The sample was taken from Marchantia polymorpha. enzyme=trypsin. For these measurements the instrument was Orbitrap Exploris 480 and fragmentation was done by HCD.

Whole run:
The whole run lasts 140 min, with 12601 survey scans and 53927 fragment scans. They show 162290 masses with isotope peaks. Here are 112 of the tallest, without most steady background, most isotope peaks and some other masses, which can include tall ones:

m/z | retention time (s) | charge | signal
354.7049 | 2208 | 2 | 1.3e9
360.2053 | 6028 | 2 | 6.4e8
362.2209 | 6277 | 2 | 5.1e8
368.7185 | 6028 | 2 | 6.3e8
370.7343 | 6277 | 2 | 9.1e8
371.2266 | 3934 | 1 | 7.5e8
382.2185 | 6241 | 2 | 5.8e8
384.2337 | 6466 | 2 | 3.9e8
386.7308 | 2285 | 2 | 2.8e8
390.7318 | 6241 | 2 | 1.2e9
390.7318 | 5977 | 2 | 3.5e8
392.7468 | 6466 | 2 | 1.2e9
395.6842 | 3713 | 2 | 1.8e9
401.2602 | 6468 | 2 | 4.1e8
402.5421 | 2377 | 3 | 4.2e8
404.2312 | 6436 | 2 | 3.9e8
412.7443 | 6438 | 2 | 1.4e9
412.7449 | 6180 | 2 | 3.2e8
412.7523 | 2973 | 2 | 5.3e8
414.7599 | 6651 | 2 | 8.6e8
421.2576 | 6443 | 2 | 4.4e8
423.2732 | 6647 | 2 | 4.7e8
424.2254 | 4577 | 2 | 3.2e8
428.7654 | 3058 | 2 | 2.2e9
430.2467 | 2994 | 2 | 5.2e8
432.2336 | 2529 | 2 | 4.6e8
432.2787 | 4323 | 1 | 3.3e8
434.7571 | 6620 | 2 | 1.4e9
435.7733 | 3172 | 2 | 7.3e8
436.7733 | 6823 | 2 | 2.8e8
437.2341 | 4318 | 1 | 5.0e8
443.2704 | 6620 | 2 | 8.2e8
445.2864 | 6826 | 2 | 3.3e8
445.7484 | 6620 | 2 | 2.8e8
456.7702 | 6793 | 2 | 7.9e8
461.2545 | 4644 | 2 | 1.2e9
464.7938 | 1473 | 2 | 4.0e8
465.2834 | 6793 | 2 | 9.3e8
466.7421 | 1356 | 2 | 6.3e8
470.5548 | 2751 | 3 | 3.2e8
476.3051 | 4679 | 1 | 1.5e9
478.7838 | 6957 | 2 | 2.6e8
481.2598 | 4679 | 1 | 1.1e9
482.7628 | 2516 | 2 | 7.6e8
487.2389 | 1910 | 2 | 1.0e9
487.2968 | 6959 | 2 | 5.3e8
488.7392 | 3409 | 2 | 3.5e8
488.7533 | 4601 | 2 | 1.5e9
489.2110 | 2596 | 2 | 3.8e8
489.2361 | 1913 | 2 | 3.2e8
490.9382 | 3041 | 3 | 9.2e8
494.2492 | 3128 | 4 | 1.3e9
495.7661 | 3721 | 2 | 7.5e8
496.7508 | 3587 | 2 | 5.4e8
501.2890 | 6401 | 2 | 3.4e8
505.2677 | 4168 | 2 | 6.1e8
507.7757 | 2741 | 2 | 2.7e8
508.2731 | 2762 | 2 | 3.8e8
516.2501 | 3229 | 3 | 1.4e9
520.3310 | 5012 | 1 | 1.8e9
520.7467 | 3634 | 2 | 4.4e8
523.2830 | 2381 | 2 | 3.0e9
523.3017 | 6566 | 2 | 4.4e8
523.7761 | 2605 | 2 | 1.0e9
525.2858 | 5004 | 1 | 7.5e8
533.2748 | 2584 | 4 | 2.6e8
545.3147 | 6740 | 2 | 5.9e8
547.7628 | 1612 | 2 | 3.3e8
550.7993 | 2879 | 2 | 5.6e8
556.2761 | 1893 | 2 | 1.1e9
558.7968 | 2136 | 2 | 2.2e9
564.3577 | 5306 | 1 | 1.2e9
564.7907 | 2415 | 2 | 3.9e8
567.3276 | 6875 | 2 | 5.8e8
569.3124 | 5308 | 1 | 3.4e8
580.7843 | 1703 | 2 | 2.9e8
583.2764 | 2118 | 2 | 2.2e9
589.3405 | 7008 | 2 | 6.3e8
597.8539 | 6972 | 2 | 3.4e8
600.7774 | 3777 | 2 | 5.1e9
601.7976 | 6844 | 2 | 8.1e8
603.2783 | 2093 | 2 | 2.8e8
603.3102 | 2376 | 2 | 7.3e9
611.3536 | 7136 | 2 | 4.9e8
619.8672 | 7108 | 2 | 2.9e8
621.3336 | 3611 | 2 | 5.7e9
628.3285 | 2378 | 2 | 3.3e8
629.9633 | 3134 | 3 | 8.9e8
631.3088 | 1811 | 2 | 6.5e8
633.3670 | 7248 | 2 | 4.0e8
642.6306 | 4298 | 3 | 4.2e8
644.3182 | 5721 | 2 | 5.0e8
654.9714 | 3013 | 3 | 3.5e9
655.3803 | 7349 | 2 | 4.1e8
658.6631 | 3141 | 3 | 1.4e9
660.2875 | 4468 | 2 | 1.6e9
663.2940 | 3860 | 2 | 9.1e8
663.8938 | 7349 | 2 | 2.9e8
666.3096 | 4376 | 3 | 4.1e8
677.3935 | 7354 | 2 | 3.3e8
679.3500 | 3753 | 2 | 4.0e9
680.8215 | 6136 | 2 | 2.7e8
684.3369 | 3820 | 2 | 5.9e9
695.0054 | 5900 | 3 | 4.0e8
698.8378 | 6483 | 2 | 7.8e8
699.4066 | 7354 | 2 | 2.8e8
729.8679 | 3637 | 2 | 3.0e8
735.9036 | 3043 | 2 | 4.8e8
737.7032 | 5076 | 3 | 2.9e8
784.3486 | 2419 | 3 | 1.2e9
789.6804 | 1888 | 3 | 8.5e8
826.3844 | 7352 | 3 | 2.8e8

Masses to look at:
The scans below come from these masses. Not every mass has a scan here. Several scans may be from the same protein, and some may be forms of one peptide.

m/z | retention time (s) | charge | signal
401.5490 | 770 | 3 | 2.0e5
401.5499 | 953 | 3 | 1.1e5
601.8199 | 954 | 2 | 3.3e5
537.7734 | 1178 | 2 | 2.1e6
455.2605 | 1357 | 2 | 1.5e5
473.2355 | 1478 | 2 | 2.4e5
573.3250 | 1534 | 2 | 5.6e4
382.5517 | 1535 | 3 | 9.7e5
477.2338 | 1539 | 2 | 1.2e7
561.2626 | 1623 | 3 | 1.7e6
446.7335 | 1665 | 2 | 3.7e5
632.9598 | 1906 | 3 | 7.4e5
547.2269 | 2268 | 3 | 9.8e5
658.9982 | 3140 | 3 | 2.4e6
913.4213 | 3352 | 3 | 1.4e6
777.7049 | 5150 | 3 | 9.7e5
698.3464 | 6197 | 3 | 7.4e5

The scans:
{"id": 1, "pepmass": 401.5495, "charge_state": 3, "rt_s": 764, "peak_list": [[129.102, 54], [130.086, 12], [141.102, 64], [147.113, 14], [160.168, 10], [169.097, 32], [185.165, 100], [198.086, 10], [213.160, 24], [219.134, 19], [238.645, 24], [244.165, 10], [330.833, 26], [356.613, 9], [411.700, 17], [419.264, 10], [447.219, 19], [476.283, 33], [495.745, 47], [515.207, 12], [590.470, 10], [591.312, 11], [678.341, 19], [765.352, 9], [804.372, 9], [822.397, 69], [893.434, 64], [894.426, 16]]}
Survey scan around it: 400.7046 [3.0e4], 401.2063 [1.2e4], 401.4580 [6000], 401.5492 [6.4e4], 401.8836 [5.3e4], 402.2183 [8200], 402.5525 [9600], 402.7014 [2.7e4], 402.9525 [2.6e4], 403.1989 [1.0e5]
Fragment ions: 147.113 [y1], 419.264 [y4], 476.283 [y5], 238.645 [y5++], 591.312 [y6], 678.341 [y7], 822.397 [y9], 411.700 [y9++], 893.434 [y10], 447.219 [y10++], 495.745 [y11++], 330.833 [y11+++], 213.160 [b2], 129.102 [y1-H2O], 130.086 [y1-NH3], 185.165 [a2], 141.102 [PA-CO internal], 169.097 [PA internal], 515.207 [PAGSSD internal]
Assignment: VIPAGSSDGGSKK
How sure: almost certain, 99%
Protein: Small ribosomal subunit protein uS17 N-terminal domain-containing protein (AXG93_4003s1220, A0A176W922)

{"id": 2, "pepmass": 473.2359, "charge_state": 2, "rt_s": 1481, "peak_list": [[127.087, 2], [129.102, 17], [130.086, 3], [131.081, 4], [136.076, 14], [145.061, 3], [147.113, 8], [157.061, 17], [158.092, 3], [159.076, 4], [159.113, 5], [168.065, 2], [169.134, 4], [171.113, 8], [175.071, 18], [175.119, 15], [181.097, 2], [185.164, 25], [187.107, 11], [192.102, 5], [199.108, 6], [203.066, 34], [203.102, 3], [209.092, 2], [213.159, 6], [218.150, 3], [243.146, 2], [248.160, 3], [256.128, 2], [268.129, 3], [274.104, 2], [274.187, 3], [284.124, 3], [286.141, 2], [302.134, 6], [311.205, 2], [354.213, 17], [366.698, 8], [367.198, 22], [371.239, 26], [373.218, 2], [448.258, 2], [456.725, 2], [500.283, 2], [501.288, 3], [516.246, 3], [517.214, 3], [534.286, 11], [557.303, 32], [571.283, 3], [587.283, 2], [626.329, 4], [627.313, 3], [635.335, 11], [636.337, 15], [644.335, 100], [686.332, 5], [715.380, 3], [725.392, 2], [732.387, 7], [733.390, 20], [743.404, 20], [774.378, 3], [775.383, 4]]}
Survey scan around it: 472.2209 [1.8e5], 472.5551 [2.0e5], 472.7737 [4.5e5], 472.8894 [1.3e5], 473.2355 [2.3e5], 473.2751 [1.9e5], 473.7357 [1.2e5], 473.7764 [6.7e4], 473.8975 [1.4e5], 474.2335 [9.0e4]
Fragment ions: 175.119 [y1], 274.187 [y2], 371.239 [y3], 500.283 [y4], 557.303 [y5], 644.335 [y6], 743.404 [y7], 203.066 [b2], 302.134 [b3], 158.092 [y1-NH3], 354.213 [y3-NH3], 626.329 [y6-H2O], 627.313 [y6-NH3], 725.392 [y7-H2O], 284.124 [b3-H2O], 175.071 [a2], 145.061 [SG internal], 159.113 [VS-CO internal], 187.107 [VS internal], 274.104 [SGE internal]
Assignment: SDVSGEPVR
How sure: almost certain, 99%
Protein: Aminopeptidase (AXG93_1193s1200, A0A176WNE6)

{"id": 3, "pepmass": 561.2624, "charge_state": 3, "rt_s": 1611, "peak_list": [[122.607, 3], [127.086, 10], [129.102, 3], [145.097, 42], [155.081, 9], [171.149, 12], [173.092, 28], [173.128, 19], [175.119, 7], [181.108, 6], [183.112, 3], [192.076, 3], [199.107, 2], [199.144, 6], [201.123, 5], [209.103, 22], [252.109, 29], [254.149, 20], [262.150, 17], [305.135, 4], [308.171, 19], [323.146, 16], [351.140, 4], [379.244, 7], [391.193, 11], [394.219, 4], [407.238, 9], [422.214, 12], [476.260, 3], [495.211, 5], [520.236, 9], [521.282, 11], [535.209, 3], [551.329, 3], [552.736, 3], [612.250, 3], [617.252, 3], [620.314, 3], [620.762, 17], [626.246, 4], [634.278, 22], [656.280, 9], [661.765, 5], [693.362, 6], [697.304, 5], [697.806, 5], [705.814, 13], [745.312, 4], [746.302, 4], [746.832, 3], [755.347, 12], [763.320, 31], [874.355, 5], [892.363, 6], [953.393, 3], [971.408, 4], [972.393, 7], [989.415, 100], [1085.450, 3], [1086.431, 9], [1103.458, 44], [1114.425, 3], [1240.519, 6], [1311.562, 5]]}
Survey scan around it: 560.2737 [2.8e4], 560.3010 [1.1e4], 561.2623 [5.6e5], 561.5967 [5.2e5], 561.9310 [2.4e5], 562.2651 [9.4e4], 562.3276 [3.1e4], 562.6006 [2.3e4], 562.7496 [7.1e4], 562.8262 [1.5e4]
Fragment ions: 175.119 [y1], 262.150 [y2], 391.193 [y3], 520.236 [y4], 634.278 [y5], 763.320 [y6], 892.363 [y7], 989.415 [y8], 495.211 [y8++], 1103.458 [y9], 1240.519 [y10], 620.762 [y10++], 1311.562 [y11], 656.280 [y11++], 705.814 [y12++], 755.347 [y13++], 173.092 [b2], 693.362 [b7], 252.109 [y4-NH3++], 617.252 [y5-NH3], 745.312 [y6-H2O], 874.355 [y7-H2O], 971.408 [y8-H2O], 972.393 [y8-NH3], 1085.450 [y9-H2O], 1086.431 [y9-NH3], 612.250 [y10-NH3++], 697.304 [y12-NH3++], 746.832 [y13-NH3++], 155.081 [b2-H2O], 254.149 [b3-H2O], 145.097 [a2], 171.149 [VV-CO internal], 173.128 [TV-CO internal], 181.108 [AH-CO internal], 183.112 [TV-H2O internal], 199.144 [VV internal], 201.123 [TV internal], 209.103 [AH internal], 308.171 [VAH internal], 323.146 [AHN internal], 407.238 [VVAH internal], 422.214 [VAHN internal], 697.806 [y12-NH3++ isotope]
Assignment: ATVVAHNPEENEESR
How sure: almost certain, 99%
Protein: AIG1-type G domain-containing protein (MARPO_0063s0085, A0A2R6WRW5)

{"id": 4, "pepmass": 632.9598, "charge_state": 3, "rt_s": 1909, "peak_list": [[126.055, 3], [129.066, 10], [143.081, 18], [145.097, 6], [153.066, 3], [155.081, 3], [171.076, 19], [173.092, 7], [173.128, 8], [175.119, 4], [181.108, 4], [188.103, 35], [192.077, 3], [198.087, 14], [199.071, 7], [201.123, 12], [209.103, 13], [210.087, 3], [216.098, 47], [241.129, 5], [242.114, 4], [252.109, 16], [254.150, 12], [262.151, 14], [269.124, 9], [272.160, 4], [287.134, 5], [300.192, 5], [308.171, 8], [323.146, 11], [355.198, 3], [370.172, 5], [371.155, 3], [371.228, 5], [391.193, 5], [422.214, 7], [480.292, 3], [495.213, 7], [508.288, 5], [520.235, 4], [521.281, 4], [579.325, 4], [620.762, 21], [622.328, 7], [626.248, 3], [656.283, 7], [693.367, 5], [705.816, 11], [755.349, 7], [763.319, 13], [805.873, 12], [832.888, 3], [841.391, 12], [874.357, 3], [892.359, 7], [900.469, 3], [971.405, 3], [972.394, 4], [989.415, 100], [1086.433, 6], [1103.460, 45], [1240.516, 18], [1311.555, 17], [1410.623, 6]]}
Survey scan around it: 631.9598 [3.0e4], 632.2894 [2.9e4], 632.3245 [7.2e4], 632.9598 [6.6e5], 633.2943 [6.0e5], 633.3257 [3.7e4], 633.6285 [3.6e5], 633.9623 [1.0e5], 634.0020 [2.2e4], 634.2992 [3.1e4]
Against scan 3, the neutral mass is about 215.09 Da heavier. Shared peaks include scan 3's y8++, y9, y10, y10++, y11, y11++, y12++ and y13++.
Fragment ions: 175.119 [y1], 262.151 [y2], 391.193 [y3], 520.235 [y4], 763.319 [y6], 892.359 [y7], 989.415 [y8], 495.213 [y8++], 1103.460 [y9], 1240.516 [y10], 620.762 [y10++], 1311.555 [y11], 656.283 [y11++], 1410.623 [y12], 705.816 [y12++], 755.349 [y13++], 805.873 [y14++], 841.391 [y15++], 216.098 [b2], 287.134 [b3], 252.109 [y4-NH3++], 874.357 [y7-H2O], 971.405 [y8-H2O], 972.394 [y8-NH3], 1086.433 [y9-NH3], 198.087 [b2-H2O], 199.071 [b2-NH3], 269.124 [b3-H2O], 370.172 [b4-H2O], 371.155 [b4-NH3], 188.103 [a2], 145.097 [TA-CO internal], 155.081 [TA-H2O internal], 173.092 [TA internal], 173.128 [TV-CO internal], 181.108 [AH-CO internal], 201.123 [TV internal], 209.103 [AH internal], 254.150 [ATV-H2O internal], 272.160 [ATV internal], 300.192 [TVV internal], 308.171 [VAH internal], 323.146 [AHN internal], 371.228 [ATVV internal], 422.214 [VAHN internal]
Assignment: NTATVVAHNPEENEESR
How sure: almost certain, 99%
Protein: AIG1-type G domain-containing protein (MARPO_0063s0085, A0A2R6WRW5)

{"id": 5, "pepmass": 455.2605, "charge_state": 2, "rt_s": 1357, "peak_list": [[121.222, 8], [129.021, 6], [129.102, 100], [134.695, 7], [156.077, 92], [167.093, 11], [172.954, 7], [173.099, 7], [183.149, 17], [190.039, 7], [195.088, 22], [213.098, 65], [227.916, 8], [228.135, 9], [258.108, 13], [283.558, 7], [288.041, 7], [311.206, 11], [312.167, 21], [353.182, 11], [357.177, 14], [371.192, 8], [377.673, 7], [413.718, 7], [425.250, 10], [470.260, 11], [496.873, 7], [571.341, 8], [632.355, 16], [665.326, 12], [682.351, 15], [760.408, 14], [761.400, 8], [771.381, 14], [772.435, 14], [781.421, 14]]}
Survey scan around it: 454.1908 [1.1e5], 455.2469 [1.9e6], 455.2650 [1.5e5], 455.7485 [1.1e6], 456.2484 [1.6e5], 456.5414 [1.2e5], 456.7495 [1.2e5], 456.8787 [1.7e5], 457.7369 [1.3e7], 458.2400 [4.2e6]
Fragment ions: 156.077 [y1], 213.098 [y2], 312.167 [y3], 425.250 [y4], 682.351 [y6], 781.421 [y7], 195.088 [y2-H2O], 665.326 [y6-NH3], 353.182 [QEI-H2O internal], 357.177 [VQE internal], 371.192 [QEI internal], 470.260 [VQEI internal]
Assignment: KVQEIVGH
How sure: almost certain, 99%
Protein: AIG1-type G domain-containing protein (MARPO_0063s0085, A0A2R6WRW5)

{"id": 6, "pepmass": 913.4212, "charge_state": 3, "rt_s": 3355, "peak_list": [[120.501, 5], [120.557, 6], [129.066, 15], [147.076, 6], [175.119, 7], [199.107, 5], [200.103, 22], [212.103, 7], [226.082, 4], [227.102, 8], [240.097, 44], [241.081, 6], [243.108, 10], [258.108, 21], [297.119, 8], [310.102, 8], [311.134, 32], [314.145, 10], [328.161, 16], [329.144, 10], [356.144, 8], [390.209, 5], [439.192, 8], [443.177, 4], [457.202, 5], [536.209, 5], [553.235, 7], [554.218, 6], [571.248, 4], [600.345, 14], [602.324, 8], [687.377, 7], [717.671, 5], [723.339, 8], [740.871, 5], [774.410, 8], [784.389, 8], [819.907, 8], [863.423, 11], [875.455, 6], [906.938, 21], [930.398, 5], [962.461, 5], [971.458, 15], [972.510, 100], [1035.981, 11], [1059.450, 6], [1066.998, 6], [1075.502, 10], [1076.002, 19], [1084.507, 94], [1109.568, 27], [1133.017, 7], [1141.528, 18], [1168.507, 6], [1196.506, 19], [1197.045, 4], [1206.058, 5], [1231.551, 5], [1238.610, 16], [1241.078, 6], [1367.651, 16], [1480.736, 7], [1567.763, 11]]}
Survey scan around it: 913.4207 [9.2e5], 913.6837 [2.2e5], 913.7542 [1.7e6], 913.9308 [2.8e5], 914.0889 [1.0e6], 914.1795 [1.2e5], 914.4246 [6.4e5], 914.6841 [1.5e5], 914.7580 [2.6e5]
Fragment ions: 175.119 [y1], 390.209 [y3], 600.345 [y5], 687.377 [y6], 774.410 [y7], 875.455 [y8], 972.510 [y9], 1109.568 [y10], 1238.610 [y11], 1367.651 [y12], 1480.736 [y13], 740.871 [y13++], 1567.763 [y14], 784.389 [y14++], 819.907 [y15++], 863.423 [y16++], 906.938 [y17++], 971.458 [y18++], 1035.981 [y19++], 1084.507 [y20++], 1141.528 [y21++], 1241.078 [y23++], 258.108 [b2], 329.144 [b3], 457.202 [b4], 571.248 [b5], 962.461 [y18-H2O++], 1075.502 [y20-H2O++], 1076.002 [y20-NH3++], 1133.017 [y21-NH3++], 1197.045 [y22-NH3++], 240.097 [b2-H2O], 241.081 [b2-NH3], 311.134 [b3-H2O], 439.192 [b4-H2O], 553.235 [b5-H2O], 554.218 [b5-NH3], 199.107 [PT internal], 200.103 [QA internal], 212.103 [NP internal], 227.102 [PE internal], 243.108 [QN internal], 314.145 [AQN internal], 328.161 [QAQ internal], 356.144 [PEE internal], 443.177 [PEES internal]
Assignment: EQAQNPEESSASLEEHPTSSPLSQR
How sure: almost certain, 99%
Protein: AIG1-type G domain-containing protein (MARPO_0063s0085, A0A2R6WRW5)

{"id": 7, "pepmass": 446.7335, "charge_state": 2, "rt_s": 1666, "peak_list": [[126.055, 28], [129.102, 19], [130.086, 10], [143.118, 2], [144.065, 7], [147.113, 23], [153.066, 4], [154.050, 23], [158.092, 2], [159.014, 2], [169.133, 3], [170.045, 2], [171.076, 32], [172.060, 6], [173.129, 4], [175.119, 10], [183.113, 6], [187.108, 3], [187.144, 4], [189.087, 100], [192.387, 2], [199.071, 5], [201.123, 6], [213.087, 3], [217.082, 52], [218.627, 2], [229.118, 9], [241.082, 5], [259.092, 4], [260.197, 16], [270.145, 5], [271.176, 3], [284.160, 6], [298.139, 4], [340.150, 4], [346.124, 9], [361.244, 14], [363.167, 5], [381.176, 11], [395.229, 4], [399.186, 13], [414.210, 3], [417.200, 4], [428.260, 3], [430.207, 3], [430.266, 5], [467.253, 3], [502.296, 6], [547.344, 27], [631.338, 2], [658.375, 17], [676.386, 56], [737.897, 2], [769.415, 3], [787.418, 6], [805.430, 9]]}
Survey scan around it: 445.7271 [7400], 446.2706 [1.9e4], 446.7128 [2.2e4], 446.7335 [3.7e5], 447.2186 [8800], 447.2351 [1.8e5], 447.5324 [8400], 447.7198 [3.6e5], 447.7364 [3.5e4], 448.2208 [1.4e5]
Fragment ions: 147.113 [y1], 260.197 [y2], 361.244 [y3], 547.344 [y5], 676.386 [y6], 805.430 [y7], 217.082 [b2], 346.124 [b3], 129.102 [y1-H2O], 130.086 [y1-NH3], 430.266 [y4-H2O], 658.375 [y6-H2O], 787.418 [y7-H2O], 199.071 [b2-H2O], 189.087 [a2], 187.108 [VS internal], 201.123 [EV-CO internal], 229.118 [EV internal], 241.082 [EE-H2O internal], 259.092 [EE internal], 417.200 [EVST internal]
Assignment: SEEVSTLK
How sure: almost certain, 99%
Protein: Kinesin motor domain-containing protein (AXG93_638s1310, A0A176W645)

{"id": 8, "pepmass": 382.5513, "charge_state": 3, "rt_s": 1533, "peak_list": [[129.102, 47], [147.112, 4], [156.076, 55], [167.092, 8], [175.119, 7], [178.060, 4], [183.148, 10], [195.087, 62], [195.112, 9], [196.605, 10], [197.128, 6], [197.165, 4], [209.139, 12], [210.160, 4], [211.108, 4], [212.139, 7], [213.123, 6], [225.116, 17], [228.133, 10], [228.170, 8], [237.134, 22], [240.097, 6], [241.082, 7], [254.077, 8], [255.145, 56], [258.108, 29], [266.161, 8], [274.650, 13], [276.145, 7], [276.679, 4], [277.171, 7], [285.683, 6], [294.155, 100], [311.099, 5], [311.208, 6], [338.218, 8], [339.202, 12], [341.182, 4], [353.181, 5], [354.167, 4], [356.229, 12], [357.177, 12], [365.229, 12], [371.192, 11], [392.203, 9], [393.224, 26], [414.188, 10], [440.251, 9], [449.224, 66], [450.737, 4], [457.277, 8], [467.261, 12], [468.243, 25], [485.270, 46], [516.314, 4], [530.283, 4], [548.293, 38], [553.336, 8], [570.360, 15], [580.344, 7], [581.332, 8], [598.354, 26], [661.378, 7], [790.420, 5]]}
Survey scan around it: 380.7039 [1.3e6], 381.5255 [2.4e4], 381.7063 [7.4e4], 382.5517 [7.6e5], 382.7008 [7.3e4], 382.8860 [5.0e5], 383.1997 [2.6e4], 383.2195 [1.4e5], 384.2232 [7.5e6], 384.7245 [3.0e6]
Compared with scan 5, the neutral mass is about 236.13 Da heavier. Shared peaks include that scan's y1. Moved by the same mass: that scan's y2 to 449.224 (y4 here), y3 to 548.293 (y5 here), y4 to 661.378 (y6 here).
Fragment ions: 156.076 [y1], 255.145 [y2], 392.203 [y3], 196.605 [y3++], 449.224 [y4], 225.116 [y4++], 548.293 [y5], 274.650 [y5++], 661.378 [y6], 790.420 [y7], 228.170 [b2], 356.229 [b3], 485.270 [b4], 598.354 [b5], 237.134 [y2-H2O], 450.737 [y8-H2O++], 210.160 [b2-H2O], 338.218 [b3-H2O], 339.202 [b3-NH3], 467.261 [b4-H2O], 468.243 [b4-NH3], 580.344 [b5-H2O], 581.332 [b5-NH3], 457.277 [a4], 570.360 [a5], 167.092 [GH-CO internal], 195.087 [GH internal], 228.133 [VQ internal], 240.097 [QE-H2O internal], 258.108 [QE internal], 294.155 [VGH internal], 353.181 [QEI-H2O internal], 357.177 [VQE internal], 371.192 [QEI internal], 393.224 [VGHV internal]
Assignment: KVQEIVGHVH
How sure: almost certain, 99%
Protein: AIG1-type G domain-containing protein (MARPO_0063s0085, A0A2R6WRW5)

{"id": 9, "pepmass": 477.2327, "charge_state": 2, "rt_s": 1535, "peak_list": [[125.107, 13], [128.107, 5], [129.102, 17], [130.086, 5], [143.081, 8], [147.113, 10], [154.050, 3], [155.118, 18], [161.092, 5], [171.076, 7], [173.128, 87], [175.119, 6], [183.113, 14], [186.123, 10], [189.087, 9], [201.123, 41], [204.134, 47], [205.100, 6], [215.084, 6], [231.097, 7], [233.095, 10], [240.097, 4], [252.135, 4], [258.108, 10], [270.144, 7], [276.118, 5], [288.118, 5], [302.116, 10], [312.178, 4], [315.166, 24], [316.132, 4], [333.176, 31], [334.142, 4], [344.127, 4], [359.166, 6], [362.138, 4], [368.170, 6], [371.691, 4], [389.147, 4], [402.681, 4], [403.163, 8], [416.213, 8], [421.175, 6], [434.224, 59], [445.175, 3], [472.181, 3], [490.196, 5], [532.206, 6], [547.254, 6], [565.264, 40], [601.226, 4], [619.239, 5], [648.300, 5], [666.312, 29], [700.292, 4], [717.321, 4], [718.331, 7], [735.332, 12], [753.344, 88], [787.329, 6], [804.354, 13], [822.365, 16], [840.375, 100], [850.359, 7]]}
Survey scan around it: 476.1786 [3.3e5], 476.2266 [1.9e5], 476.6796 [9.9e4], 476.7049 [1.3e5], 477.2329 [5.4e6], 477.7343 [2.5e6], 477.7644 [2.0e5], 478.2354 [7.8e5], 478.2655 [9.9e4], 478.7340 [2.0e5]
Fragment ions: none
Assignment: unknown

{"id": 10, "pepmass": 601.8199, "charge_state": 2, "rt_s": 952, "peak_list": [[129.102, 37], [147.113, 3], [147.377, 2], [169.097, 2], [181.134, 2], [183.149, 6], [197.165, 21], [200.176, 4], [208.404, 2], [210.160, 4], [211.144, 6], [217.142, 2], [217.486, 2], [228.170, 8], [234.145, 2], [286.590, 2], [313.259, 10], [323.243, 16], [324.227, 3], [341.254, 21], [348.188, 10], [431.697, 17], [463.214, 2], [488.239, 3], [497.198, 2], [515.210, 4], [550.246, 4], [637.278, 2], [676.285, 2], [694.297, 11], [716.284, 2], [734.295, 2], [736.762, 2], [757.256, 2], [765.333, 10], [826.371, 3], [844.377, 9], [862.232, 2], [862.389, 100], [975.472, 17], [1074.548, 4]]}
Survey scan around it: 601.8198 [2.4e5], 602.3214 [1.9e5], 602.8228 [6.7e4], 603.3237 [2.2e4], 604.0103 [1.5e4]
Fragment ions: 147.113 [y1], 234.145 [y2], 348.188 [y4], 463.214 [y5], 550.246 [y6], 637.278 [y7], 694.297 [y8], 765.333 [y9], 862.389 [y10], 431.697 [y10++], 975.472 [y11], 488.239 [y11++], 1074.548 [y12], 228.170 [b2], 341.254 [b3], 129.102 [y1-H2O], 676.285 [y8-H2O], 844.377 [y10-H2O], 210.160 [b2-H2O], 211.144 [b2-NH3], 323.243 [b3-H2O], 324.227 [b3-NH3], 200.176 [a2], 313.259 [a3], 169.097 [PA internal], 515.210 [PAGSSD internal]
Assignment: KVIPAGSSDGGSK
How sure: almost certain, 99%
Protein: Small ribosomal subunit protein uS17 N-terminal domain-containing protein (AXG93_4003s1220, A0A176W922)

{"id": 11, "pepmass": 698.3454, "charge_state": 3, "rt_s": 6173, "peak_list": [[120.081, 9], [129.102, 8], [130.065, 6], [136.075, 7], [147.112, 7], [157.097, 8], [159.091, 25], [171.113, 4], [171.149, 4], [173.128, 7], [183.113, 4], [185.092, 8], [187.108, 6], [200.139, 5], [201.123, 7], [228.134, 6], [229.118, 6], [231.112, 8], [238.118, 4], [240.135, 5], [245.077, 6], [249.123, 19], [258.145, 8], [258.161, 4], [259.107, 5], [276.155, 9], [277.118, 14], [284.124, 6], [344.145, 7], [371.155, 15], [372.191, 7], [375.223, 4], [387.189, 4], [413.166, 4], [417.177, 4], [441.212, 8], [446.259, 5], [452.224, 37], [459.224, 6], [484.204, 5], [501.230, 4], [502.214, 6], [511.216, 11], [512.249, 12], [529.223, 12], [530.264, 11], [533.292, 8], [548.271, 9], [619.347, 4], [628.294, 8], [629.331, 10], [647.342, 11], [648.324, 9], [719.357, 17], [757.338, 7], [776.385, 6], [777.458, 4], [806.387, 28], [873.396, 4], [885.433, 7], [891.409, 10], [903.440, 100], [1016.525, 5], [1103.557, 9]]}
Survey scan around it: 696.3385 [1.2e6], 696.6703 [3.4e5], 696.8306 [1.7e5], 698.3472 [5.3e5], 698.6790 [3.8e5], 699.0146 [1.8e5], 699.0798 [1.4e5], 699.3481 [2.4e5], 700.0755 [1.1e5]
Fragment ions: 147.112 [y1], 276.155 [y2], 375.223 [y3], 446.259 [y4], 533.292 [y5], 648.324 [y6], 719.357 [y7], 806.387 [y8], 903.440 [y9], 452.224 [y9++], 1016.525 [y10], 1103.557 [y11], 277.118 [b2], 548.271 [b5], 647.342 [b6], 776.385 [b7], 891.409 [b8], 129.102 [y1-H2O], 258.145 [y2-H2O], 885.433 [y9-H2O], 259.107 [b2-H2O], 372.191 [b3-H2O], 459.224 [b4-H2O], 530.264 [b5-H2O], 629.331 [b6-H2O], 873.396 [b8-H2O], 249.123 [a2], 619.347 [a6], 157.097 [PS-CO internal], 171.113 [AV internal], 173.128 [LS-CO internal], 183.113 [LS-H2O internal], 185.092 [PS internal], 187.108 [VS internal], 201.123 [LS internal], 229.118 [VE internal], 245.077 [ED internal], 344.145 [VED internal], 371.155 [PSAD internal], 387.189 [SAVE internal], 529.223 [PSADSA internal], 120.081 [imm(F)]
Assignment: EFLSAVEDVSLPSADSAVEK
How sure: almost certain, 99%
Protein: AIG1-type G domain-containing protein (MARPO_0063s0085, A0A2R6WRW5)

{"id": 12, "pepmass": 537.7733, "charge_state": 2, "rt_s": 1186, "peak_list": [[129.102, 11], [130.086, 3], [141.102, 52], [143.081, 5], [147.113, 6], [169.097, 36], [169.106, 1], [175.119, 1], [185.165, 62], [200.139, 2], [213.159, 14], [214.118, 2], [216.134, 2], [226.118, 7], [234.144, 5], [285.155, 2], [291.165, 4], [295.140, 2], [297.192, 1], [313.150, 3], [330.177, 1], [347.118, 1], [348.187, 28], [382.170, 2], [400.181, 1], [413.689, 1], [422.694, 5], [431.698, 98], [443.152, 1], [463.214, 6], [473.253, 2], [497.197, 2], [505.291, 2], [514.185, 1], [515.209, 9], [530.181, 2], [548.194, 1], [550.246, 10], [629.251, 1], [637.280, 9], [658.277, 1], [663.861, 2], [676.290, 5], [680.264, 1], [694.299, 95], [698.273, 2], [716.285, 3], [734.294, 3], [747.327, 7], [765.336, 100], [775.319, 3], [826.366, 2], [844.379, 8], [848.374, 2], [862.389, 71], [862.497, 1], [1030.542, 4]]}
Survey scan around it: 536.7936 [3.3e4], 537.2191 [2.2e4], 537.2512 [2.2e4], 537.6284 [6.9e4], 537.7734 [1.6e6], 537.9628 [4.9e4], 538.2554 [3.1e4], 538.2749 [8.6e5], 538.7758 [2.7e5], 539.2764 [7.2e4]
Against scan 10, the neutral mass is about 128.09 Da lighter. The peaks in common include that scan's y4, y5, y6, y7, y8, y9, y10 and y10++. Shifted by that mass: that scan's b3 to 213.159 (b2 here).
Fragment ions: 147.113 [y1], 234.144 [y2], 291.165 [y3], 348.187 [y4], 463.214 [y5], 550.246 [y6], 637.280 [y7], 694.299 [y8], 765.336 [y9], 862.389 [y10], 431.698 [y10++], 213.159 [b2], 129.102 [y1-H2O], 130.086 [y1-NH3], 216.134 [y2-H2O], 330.177 [y4-H2O], 676.290 [y8-H2O], 747.327 [y9-H2O], 844.379 [y10-H2O], 422.694 [y10-H2O++], 185.165 [a2], 141.102 [PA-CO internal], 169.097 [PA internal], 226.118 [PAG internal], 313.150 [PAGS internal], 347.118 [GSSD internal], 400.181 [PAGSS internal], 515.209 [PAGSSD internal]
Assignment: VIPAGSSDGGSK
How sure: almost certain, 99%
Protein: Small ribosomal subunit protein uS17 N-terminal domain-containing protein (AXG93_4003s1220, A0A176W922)

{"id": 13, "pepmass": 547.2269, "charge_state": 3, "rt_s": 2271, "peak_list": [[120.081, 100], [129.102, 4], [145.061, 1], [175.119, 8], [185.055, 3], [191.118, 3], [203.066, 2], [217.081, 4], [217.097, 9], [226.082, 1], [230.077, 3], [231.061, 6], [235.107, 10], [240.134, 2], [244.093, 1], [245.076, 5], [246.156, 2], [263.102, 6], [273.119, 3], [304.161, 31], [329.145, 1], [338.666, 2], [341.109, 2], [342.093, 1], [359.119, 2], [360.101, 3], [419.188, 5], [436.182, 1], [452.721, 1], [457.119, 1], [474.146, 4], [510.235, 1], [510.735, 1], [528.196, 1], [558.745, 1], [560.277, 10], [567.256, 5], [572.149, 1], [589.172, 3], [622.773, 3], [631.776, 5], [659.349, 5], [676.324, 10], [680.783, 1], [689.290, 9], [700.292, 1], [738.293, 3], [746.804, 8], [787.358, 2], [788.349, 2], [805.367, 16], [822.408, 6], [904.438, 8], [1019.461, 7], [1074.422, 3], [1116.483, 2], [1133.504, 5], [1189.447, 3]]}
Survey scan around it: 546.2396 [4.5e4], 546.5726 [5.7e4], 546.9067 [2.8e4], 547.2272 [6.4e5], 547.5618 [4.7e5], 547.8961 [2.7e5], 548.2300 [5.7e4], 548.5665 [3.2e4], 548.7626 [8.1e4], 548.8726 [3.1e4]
Fragment ions: 175.119 [y1], 304.161 [y2], 419.188 [y3], 676.324 [y5], 338.666 [y5++], 805.367 [y6], 904.438 [y7], 452.721 [y7++], 1019.461 [y8], 510.235 [y8++], 1133.504 [y9], 567.256 [y9++], 631.776 [y10++], 689.290 [y11++], 746.804 [y12++], 263.102 [b2], 787.358 [y6-H2O], 1116.483 [y9-NH3], 558.745 [y9-NH3++], 622.773 [y10-H2O++], 680.783 [y11-NH3++], 738.293 [y12-NH3++], 235.107 [a2], 203.066 [DD-CO internal], 217.081 [DE-CO internal], 226.082 [EN-H2O internal], 230.077 [ND internal], 231.061 [DD internal], 244.093 [EN internal], 245.076 [DE internal], 329.145 [NDV internal], 341.109 [DEN-H2O internal], 342.093 [DDE-H2O internal], 359.119 [DEN internal], 360.101 [DDE internal], 474.146 [DDEN internal], 120.081 [imm(F)], 510.735 [y8++ isotope]
Assignment: FDDENDVEKEDER
How sure: almost certain, 99%
Protein: AIG1-type G domain-containing protein (MARPO_0063s0085, A0A2R6WRW5)

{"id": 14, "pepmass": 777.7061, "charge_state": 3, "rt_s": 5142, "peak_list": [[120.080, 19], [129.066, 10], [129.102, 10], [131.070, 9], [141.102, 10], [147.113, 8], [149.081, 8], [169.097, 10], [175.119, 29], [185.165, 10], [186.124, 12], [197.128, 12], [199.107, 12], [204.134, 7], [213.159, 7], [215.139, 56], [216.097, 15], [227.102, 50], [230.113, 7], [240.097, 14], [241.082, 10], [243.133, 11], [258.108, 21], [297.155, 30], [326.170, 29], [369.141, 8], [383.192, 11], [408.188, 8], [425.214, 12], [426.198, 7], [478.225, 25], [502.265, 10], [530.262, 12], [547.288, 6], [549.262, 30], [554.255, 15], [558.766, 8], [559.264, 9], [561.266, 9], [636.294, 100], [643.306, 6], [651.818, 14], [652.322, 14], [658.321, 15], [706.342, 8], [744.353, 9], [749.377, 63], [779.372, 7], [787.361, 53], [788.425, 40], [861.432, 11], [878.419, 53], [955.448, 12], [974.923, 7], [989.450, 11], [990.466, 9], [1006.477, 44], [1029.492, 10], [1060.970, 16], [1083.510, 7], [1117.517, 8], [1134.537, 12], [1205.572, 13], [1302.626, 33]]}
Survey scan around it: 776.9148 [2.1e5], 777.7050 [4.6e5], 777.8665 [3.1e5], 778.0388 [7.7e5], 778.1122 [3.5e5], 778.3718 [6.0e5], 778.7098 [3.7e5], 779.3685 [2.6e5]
Fragment ions: 175.119 [y1], 478.225 [y4], 549.262 [y5], 636.294 [y6], 749.377 [y7], 878.419 [y8], 1006.477 [y9], 1134.537 [y10], 1205.572 [y11], 1302.626 [y12], 651.818 [y12++], 243.133 [b2], 1029.492 [b9], 989.450 [y9-NH3], 1117.517 [y10-NH3], 558.766 [y10-H2O++], 559.264 [y10-NH3++], 643.306 [y12-NH3++], 215.139 [a2], 141.102 [PA-CO internal], 169.097 [PA internal], 199.107 [PE-CO internal], 227.102 [PE internal], 230.113 [QE-CO internal], 240.097 [QE-H2O internal], 258.108 [QE internal], 297.155 [PAQ internal], 326.170 [PEV internal], 383.192 [PEVG internal], 425.214 [PAQQ internal], 426.198 [QEPA internal], 530.262 [PEVGF internal], 554.255 [PAQQE internal], 658.321 [PEVGFQ internal], 120.080 [imm(F)], 652.322 [y12++ isotope]
Assignment: EIPEVGFQEPAQQEISASTDR
How sure: almost certain, 99%
Protein: AIG1-type G domain-containing protein (MARPO_0063s0085, A0A2R6WRW5)

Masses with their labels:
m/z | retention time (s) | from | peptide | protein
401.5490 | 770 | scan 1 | VIPAGSSDGGSKK | Small ribosomal subunit protein uS17 N-terminal domain-containing protein (A0A176W922)
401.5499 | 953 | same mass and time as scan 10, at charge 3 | KVIPAGSSDGGSK | Small ribosomal subunit protein uS17 N-terminal domain-containing protein (A0A176W922)
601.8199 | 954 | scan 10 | KVIPAGSSDGGSK | Small ribosomal subunit protein uS17 N-terminal domain-containing protein (A0A176W922)
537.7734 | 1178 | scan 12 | VIPAGSSDGGSK | Small ribosomal subunit protein uS17 N-terminal domain-containing protein (A0A176W922)
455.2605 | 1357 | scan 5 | KVQEIVGH | AIG1-type G domain-containing protein (A0A2R6WRW5)
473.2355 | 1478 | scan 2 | SDVSGEPVR | Aminopeptidase (A0A176WNE6)
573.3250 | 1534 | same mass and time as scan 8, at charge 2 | KVQEIVGHVH | AIG1-type G domain-containing protein (A0A2R6WRW5)
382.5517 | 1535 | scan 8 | KVQEIVGHVH | AIG1-type G domain-containing protein (A0A2R6WRW5)
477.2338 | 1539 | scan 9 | no label | -
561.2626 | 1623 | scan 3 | ATVVAHNPEENEESR | AIG1-type G domain-containing protein (A0A2R6WRW5)
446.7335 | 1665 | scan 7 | SEEVSTLK | Kinesin motor domain-containing protein (A0A176W645)
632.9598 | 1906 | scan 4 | NTATVVAHNPEENEESR | AIG1-type G domain-containing protein (A0A2R6WRW5)
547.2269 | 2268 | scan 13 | FDDENDVEKEDER | AIG1-type G domain-containing protein (A0A2R6WRW5)
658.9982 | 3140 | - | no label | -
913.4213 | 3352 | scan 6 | EQAQNPEESSASLEEHPTSSPLSQR | AIG1-type G domain-containing protein (A0A2R6WRW5)
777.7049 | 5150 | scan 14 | EIPEVGFQEPAQQEISASTDR | AIG1-type G domain-containing protein (A0A2R6WRW5)
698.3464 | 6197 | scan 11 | EFLSAVEDVSLPSADSAVEK | AIG1-type G domain-containing protein (A0A2R6WRW5)

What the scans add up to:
- Scans 1, 10 and 12: 3 peptides of Small ribosomal subunit protein uS17 N-terminal domain-containing protein (AXG93_4003s1220, A0A176W922). These scans cover residues 142-155 of its 160 residues.
- Scans 3, 4, 5, 6, 8, 11, 13 and 14: 8 peptides of AIG1-type G domain-containing protein (MARPO_0063s0085, A0A2R6WRW5). These scans cover residues 291-303, 316-336, 592-636, 648-664 and 961-970 of its 1557 residues.